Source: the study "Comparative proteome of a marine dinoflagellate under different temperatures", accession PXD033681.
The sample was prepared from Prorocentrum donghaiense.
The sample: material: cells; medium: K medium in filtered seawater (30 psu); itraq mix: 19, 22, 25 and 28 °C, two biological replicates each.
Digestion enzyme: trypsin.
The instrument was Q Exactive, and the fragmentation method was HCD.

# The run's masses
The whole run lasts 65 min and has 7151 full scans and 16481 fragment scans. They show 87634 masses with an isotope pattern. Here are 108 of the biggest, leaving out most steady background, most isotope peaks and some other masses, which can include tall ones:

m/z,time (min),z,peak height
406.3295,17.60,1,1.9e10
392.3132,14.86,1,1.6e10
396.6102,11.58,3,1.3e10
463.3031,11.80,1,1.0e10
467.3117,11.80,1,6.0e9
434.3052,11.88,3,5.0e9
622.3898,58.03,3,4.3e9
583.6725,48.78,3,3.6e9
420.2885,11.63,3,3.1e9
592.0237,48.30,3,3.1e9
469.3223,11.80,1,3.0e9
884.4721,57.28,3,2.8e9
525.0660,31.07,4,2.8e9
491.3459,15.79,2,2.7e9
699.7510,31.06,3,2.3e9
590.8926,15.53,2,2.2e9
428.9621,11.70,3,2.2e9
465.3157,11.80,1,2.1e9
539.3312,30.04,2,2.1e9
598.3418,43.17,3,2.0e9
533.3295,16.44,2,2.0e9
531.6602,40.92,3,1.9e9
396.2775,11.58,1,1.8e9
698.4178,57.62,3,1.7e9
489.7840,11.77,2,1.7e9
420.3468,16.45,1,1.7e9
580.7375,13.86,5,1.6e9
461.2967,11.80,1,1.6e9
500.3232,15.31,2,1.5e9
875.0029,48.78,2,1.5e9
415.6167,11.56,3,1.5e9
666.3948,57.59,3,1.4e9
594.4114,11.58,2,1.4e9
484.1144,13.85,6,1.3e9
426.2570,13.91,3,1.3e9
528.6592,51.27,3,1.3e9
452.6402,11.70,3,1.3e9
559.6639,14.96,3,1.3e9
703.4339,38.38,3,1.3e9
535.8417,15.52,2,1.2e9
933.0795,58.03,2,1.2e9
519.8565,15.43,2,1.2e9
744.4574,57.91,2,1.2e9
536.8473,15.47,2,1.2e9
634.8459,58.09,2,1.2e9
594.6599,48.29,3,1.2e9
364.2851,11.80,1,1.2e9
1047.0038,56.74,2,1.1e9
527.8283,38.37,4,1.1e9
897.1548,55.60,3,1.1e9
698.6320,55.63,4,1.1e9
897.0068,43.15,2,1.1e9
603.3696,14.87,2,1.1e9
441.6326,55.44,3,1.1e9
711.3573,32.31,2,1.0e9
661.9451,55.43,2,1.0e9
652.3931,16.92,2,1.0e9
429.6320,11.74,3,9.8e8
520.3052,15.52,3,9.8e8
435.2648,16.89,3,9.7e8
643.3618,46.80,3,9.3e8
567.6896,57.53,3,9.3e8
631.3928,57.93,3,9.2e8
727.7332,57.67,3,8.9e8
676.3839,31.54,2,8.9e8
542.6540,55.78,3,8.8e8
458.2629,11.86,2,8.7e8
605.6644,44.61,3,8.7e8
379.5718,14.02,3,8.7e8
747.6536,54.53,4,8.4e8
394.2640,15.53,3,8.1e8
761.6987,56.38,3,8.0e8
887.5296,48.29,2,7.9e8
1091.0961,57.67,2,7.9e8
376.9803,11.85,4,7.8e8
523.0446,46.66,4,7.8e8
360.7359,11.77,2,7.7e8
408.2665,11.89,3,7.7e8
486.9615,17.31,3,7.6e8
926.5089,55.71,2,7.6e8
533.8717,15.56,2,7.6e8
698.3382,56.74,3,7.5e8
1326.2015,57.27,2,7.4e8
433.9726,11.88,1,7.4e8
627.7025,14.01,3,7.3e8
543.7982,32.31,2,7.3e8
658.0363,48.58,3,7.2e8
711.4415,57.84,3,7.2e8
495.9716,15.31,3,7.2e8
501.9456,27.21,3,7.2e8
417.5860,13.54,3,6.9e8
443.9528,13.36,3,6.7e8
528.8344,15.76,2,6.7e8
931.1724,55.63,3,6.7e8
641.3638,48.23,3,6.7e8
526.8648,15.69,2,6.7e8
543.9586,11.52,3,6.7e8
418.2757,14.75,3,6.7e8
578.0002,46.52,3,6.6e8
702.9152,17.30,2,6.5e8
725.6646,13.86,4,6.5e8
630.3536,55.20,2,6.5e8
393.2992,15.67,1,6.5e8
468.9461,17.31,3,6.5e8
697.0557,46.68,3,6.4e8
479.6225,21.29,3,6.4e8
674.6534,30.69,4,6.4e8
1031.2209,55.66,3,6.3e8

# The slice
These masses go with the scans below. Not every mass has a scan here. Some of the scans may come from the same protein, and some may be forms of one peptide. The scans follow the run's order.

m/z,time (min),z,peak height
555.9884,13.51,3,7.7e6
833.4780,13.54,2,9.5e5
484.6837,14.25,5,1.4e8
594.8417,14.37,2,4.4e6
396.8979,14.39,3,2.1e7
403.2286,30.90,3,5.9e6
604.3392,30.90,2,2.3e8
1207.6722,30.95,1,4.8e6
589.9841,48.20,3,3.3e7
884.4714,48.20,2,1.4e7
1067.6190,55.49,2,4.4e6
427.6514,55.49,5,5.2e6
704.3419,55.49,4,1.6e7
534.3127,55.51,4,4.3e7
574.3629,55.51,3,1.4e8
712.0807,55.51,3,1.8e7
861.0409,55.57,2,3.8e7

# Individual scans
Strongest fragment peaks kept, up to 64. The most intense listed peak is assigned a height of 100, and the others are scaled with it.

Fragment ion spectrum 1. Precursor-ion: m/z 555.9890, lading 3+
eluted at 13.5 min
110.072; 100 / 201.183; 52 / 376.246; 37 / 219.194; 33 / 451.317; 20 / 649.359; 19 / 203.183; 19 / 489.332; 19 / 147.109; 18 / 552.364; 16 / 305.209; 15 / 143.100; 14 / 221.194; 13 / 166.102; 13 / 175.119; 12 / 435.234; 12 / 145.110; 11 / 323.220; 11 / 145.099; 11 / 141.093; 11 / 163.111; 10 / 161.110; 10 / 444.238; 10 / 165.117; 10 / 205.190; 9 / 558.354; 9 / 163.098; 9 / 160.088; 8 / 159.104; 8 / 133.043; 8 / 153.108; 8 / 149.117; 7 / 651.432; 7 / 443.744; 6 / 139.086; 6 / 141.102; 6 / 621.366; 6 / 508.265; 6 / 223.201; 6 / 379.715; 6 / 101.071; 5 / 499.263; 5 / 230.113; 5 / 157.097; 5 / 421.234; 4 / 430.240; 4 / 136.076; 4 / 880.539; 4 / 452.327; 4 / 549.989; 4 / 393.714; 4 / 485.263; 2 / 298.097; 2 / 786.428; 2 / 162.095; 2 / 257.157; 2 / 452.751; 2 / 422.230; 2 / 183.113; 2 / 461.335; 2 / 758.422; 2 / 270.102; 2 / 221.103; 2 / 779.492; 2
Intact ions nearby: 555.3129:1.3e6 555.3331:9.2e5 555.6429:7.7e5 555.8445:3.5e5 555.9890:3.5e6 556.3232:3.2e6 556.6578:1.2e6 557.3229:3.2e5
Sequence: (itraq8)-AIC(cam)HTQVTK(itraq8)
Match probability: 99%
Annotation:
- Q immonium, 101.071
- H immonium, 110.072
- C(cam) immonium, 133.043
- whole tag, 305.209
- b1, 376.246
- b4 2+, 393.714
- b5-H2O 2+, 435.234
- b5 2+, 444.238
- y1, 451.317
- a2, 461.335
- b2, 489.332
- b6-H2O 2+, 499.263
- b6 2+, 508.265
- parent-H2O 3+, 549.989
- y2, 552.364
- a3, 621.366
- b3, 649.359
- y3, 651.432
- a4, 758.422
- y4, 779.492
- b4, 786.428
- y5, 880.539

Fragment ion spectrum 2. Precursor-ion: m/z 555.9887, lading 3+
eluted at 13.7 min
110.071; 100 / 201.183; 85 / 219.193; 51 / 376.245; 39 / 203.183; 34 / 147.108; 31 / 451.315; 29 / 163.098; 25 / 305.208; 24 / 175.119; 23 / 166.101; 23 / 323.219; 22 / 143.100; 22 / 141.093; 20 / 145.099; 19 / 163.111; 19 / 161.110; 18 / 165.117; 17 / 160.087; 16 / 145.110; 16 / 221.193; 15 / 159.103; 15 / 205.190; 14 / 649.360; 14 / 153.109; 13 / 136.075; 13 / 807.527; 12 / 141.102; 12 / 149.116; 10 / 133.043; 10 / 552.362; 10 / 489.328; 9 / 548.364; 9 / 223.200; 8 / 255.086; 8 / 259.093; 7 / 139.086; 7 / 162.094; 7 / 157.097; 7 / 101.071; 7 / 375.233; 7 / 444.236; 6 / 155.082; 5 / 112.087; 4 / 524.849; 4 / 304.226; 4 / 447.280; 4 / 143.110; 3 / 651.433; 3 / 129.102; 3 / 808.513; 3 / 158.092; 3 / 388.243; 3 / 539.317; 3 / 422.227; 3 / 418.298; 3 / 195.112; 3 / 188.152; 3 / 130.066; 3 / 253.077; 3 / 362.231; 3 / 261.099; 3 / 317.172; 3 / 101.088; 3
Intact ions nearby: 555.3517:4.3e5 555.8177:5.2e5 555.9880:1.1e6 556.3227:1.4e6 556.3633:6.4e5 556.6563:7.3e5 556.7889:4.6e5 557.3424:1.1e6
Same precursor as scan 1 and at about the same time. The peaks in common include scan 1's b1, b2, b3, b5 2+, y1, y2 and y3.
Sequence: (itraq8)-AIC(cam)HTQVTK(itraq8)
Match probability: 99%
Annotation:
- Q immonium, 101.071
- H immonium, 110.071
- C(cam) immonium, 133.043
- b1, 376.245
- b5 2+, 444.236
- y1, 451.315
- b2, 489.328
- y2, 552.362
- b3, 649.360
- y3, 651.433

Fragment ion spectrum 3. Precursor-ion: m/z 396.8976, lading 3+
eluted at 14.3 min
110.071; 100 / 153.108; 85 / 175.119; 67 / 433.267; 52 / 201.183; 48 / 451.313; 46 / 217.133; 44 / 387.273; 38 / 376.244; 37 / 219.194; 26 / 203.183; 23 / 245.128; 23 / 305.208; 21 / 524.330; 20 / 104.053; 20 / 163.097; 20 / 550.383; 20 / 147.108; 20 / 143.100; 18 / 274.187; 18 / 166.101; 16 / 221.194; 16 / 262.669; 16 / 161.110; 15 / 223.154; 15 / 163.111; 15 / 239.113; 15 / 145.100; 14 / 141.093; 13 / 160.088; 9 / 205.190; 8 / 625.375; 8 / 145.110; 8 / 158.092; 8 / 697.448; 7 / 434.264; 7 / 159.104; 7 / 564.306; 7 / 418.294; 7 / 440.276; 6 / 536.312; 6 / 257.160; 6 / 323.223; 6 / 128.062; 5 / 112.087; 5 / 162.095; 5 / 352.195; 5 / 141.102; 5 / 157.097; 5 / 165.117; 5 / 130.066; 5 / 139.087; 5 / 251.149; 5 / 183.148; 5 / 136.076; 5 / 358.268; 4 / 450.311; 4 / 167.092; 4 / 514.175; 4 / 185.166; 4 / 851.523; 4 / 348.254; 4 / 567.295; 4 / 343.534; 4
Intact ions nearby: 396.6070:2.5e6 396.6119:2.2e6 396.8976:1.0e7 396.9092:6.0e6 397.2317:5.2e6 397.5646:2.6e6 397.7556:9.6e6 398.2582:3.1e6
Sequence: (itraq8)-AGMTHIVR
Match probability: 99%
Annotation:
- M immonium, 104.053
- H immonium, 110.071
- R-NH3 immonium, 112.087
- y1-NH3, 158.092
- y1, 175.119
- y2-NH3, 257.160
- y4 2+, 262.669
- y2, 274.187
- a1, 348.254
- int. THI, 352.195
- b1, 376.244
- y3, 387.273
- b2, 433.267
- y4, 524.330
- a3, 536.312
- b3, 564.306
- y5, 625.375

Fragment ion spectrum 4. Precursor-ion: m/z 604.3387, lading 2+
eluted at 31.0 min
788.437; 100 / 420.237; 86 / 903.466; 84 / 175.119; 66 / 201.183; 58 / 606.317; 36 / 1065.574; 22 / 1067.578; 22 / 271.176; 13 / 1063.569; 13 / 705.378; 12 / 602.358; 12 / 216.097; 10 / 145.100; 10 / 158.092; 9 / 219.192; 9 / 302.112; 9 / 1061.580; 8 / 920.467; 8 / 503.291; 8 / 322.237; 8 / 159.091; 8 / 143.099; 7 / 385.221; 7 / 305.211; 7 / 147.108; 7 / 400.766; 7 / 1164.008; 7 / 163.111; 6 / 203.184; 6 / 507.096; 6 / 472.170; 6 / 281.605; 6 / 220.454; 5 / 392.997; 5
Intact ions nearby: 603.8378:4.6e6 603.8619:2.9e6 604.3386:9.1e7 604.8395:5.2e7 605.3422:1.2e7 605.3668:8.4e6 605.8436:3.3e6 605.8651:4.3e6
Sequence: (itraq8)-DWVTNIR
Match probability: 95%
Annotation:
- y1-NH3, 158.092
- W immonium, 159.091
- y1, 175.119
- int. TN, 216.097
- y2-NH3, 271.176
- whole tag, 305.211
- y3-NH3, 385.221
- b1, 420.237
- y4, 503.291
- y5, 602.358
- b2, 606.317
- b3, 705.378
- y6, 788.437
- b5, 920.467

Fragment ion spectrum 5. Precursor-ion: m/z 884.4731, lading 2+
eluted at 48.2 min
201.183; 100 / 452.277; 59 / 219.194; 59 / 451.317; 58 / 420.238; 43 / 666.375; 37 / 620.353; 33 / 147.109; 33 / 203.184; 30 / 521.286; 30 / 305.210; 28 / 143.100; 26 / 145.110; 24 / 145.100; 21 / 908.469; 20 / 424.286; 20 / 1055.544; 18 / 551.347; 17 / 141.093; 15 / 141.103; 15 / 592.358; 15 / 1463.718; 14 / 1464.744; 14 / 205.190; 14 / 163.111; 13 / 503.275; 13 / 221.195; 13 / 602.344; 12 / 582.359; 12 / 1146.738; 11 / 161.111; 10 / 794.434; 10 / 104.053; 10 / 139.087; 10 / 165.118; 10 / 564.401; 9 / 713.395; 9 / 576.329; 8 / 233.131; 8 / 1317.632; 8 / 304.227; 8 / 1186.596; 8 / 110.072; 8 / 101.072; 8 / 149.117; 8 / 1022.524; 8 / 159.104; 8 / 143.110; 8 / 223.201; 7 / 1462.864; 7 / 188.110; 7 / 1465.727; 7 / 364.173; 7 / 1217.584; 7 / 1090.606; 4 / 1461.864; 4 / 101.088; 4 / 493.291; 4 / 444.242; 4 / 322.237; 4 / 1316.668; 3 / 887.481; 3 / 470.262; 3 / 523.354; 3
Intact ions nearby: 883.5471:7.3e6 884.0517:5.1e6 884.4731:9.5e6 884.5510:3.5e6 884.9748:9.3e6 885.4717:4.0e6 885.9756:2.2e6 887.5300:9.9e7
Sequence: (itraq8)-FVDQNFMMK(itraq8)
Match probability: 99%
Annotation:
- Q immonium, 101.072
- M immonium, 104.053
- whole tag, 305.210
- a1, 424.286
- y1, 451.317
- b1, 452.277
- a2, 523.354
- b2, 551.347
- y2, 582.359
- b3, 666.375
- y3, 713.395
- b4, 794.434
- b5, 908.469
- b6, 1055.544
- b7, 1186.596
- y7, 1217.584
- y8, 1316.668
- b8, 1317.632

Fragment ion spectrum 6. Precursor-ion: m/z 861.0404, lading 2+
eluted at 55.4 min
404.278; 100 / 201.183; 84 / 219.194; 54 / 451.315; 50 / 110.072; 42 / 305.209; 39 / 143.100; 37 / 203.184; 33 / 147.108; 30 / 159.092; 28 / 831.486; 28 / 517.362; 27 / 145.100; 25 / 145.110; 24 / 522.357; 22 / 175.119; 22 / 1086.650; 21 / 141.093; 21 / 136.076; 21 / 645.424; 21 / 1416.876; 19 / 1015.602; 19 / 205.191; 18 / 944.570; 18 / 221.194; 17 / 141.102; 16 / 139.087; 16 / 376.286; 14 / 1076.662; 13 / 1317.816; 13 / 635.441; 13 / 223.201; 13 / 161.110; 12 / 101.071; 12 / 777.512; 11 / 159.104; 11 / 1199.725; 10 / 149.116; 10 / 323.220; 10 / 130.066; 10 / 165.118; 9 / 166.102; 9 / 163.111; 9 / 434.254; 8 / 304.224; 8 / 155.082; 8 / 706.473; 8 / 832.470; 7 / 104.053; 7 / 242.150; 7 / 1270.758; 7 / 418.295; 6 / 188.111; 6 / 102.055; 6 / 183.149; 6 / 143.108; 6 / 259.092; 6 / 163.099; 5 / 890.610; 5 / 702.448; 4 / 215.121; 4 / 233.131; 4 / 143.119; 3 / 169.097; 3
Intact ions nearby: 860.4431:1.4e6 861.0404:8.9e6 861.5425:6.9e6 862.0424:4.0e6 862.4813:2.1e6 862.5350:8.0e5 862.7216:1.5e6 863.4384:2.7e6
Sequence: (itraq8)-VLQGELAALAK(itraq8)
Match probability: 99%
Annotation:
- Q immonium, 101.071
- E immonium, 102.055
- a1, 376.286
- b1, 404.278
- y1, 451.315
- b2, 517.362
- y2, 522.357
- y3, 635.441
- b3, 645.424
- b4, 702.448
- y4, 706.473
- y5, 777.512
- b5, 831.486
- y6, 890.610
- b6, 944.570
- b7, 1015.602
- y8, 1076.662
- b8, 1086.650
- b9, 1199.725
- b10, 1270.758
- y10, 1317.816

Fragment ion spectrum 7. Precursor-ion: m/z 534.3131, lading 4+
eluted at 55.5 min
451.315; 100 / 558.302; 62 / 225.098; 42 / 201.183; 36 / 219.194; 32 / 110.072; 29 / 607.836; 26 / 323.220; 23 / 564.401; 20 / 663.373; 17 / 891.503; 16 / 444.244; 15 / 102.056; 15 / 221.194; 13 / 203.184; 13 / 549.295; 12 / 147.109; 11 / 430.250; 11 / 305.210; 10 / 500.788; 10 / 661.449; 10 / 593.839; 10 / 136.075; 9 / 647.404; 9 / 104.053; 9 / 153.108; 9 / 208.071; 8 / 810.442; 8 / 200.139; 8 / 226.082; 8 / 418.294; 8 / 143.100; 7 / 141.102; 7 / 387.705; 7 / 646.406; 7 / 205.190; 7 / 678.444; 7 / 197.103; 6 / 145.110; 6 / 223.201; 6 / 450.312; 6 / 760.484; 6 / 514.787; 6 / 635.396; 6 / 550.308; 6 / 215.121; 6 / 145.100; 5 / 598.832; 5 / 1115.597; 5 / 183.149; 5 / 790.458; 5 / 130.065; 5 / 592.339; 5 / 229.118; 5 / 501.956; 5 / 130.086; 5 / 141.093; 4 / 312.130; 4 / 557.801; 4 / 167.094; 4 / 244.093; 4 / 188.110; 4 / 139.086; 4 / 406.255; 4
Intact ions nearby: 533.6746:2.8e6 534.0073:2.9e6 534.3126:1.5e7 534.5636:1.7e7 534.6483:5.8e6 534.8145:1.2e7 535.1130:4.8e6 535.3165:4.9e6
Sequence: (itraq8)-SHSTGILDVLENLK(itraq8)
Match probability: 99%
Annotation:
- E immonium, 102.056
- H immonium, 110.072
- whole tag, 305.210
- b5 2+, 387.705
- b6 2+, 444.244
- y1, 451.315
- b7 2+, 500.788
- b8-H2O 2+, 549.295
- b8 2+, 558.302
- y2, 564.401
- b9-H2O 2+, 598.832
- b9 2+, 607.836
- y3, 678.444
- y4-NH3, 790.458
- b8, 1115.597

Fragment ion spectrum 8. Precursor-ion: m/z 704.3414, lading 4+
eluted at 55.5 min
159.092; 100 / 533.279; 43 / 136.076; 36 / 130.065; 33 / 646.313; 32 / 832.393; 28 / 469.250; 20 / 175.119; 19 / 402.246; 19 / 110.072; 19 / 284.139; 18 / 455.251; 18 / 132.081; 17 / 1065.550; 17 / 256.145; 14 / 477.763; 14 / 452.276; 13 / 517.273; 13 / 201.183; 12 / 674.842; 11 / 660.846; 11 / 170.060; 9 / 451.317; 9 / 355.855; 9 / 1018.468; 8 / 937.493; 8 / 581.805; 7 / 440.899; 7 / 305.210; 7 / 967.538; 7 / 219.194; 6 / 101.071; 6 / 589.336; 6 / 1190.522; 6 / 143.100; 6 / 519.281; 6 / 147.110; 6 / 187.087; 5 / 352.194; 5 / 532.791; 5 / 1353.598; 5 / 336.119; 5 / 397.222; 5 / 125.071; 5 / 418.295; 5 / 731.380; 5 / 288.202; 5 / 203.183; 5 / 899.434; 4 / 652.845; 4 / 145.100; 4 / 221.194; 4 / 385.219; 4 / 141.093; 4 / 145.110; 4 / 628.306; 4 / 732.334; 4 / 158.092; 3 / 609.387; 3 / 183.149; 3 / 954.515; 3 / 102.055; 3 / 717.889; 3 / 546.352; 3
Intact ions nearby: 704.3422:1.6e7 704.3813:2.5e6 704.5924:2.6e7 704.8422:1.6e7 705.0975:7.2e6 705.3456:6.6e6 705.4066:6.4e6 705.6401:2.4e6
Sequence: (itraq8)-FHGGPHQPWIYGDWWEDNIR
Match probability: 99%
Annotation:
- Q immonium, 101.071
- E immonium, 102.055
- H immonium, 110.072
- Y immonium, 136.076
- y1-NH3, 158.092
- W immonium, 159.092
- y1, 175.119
- int. PW-CO, 256.145
- int. PW, 284.139
- y2, 288.202
- whole tag, 305.210
- int. YGD, 336.119
- b4 2+, 352.194
- b7 3+, 355.855
- y3-NH3, 385.219
- int. PWI, 397.222
- y3, 402.246
- b1, 452.276
- b6 2+, 469.250
- y4, 517.273
- b7 2+, 533.279
- b8 2+, 581.805
- b2, 589.336
- y5-H2O, 628.306
- y5, 646.313
- b9 2+, 674.842
- b10 2+, 731.380
- int. PWIYGD, 732.334
- y6, 832.393
- b6, 937.493
- y7, 1018.468
- b7, 1065.550
- y9, 1190.522

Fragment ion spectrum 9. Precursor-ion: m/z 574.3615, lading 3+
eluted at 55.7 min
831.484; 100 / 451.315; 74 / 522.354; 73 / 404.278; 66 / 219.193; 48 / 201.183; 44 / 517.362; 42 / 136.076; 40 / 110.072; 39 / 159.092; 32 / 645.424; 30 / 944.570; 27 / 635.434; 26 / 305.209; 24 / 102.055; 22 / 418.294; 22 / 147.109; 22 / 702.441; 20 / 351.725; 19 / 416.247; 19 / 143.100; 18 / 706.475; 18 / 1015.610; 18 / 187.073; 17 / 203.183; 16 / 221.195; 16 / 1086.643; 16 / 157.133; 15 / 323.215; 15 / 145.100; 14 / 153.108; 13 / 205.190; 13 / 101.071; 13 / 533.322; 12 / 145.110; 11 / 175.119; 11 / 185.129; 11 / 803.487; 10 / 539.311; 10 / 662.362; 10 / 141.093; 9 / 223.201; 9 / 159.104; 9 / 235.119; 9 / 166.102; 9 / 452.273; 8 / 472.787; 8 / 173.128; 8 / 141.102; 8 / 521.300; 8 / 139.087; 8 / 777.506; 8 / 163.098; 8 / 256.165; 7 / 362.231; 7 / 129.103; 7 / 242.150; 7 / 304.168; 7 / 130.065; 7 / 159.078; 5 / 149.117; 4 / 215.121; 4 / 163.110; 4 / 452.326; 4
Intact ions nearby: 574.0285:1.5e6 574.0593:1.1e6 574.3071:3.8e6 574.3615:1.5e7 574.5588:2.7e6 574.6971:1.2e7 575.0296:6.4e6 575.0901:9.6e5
The same neutral mass as scan 6, in a different charge state and at about the same time. The peaks in common include that scan's b6, b7, b8, y1, y2, y3, y4 and y5.
Sequence: (itraq8)-VLQGELAALAK(itraq8)
Match probability: 99%
Annotation:
- Q immonium, 101.071
- E immonium, 102.055
- int. LA-CO, 157.133
- int. LA, 185.129
- int. GE, 187.073
- int. LQ, 242.150
- int. LAA, 256.165
- whole tag, 305.209
- b1, 404.278
- y1, 451.315
- b2, 517.362
- y2, 522.354
- y3, 635.434
- b3, 645.424
- b4, 702.441
- y4, 706.475
- y5, 777.506
- a5, 803.487
- b5, 831.484
- b6, 944.570
- b7, 1015.610
- b8, 1086.643

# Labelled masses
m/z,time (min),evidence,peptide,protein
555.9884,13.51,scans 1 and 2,(itraq8)-AIC(cam)HTQVTK(itraq8),60S ribosomal protein L3 (A0ABN9Q1V9)
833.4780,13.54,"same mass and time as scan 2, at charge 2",(itraq8)-AIC(cam)HTQVTK(itraq8),60S ribosomal protein L3 (A0ABN9Q1V9)
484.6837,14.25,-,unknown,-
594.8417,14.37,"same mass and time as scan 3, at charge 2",(itraq8)-AGMTHIVR,60S ribosomal protein L3 (A0ABN9Q1V9)
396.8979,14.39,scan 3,(itraq8)-AGMTHIVR,60S ribosomal protein L3 (A0ABN9Q1V9)
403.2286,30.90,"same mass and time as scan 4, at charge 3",(itraq8)-DWVTNIR,Tryptophan synthase (A0ABN9S913)
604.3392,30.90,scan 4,(itraq8)-DWVTNIR,Tryptophan synthase (A0ABN9S913)
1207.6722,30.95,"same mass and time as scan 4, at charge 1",(itraq8)-DWVTNIR,Tryptophan synthase (A0ABN9S913)
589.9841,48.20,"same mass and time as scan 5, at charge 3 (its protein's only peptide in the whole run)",(itraq8)-FVDQNFMMK(itraq8),Protein kinase domain-containing protein (A0ABN9R574) (rests on one peptide)
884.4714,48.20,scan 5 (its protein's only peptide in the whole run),(itraq8)-FVDQNFMMK(itraq8),Protein kinase domain-containing protein (A0ABN9R574) (rests on one peptide)
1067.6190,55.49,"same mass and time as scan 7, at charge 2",(itraq8)-SHSTGILDVLENLK(itraq8),Uncharacterized protein (A0ABN9UJZ4)
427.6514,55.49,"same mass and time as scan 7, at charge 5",(itraq8)-SHSTGILDVLENLK(itraq8),Uncharacterized protein (A0ABN9UJZ4)
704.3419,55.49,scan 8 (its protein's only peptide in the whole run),(itraq8)-FHGGPHQPWIYGDWWEDNIR,Alpha-L-fucosidase (A0ABN9RRI7) (rests on one peptide)
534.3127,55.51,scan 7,(itraq8)-SHSTGILDVLENLK(itraq8),Uncharacterized protein (A0ABN9UJZ4)
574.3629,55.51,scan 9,(itraq8)-VLQGELAALAK(itraq8),Uncharacterized protein (A0ABN9UJZ4)
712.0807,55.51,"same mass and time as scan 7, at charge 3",(itraq8)-SHSTGILDVLENLK(itraq8),Uncharacterized protein (A0ABN9UJZ4)
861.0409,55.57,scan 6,(itraq8)-VLQGELAALAK(itraq8),Uncharacterized protein (A0ABN9UJZ4)

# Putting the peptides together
- Scans 1, 2 and 3: 2 peptides of 60S ribosomal protein L3 (PCOR1329_LOCUS8019, A0ABN9Q1V9, Prorocentrum cordatum). These scans cover residues 51-58 and 165-173 of its 410 residues.
- Scans 6, 7 and 9: 2 peptides of Uncharacterized protein (PCOR1329_LOCUS49205, A0ABN9UJZ4, Prorocentrum cordatum). These scans cover residues 216-229 and 480-490 of its 619 residues.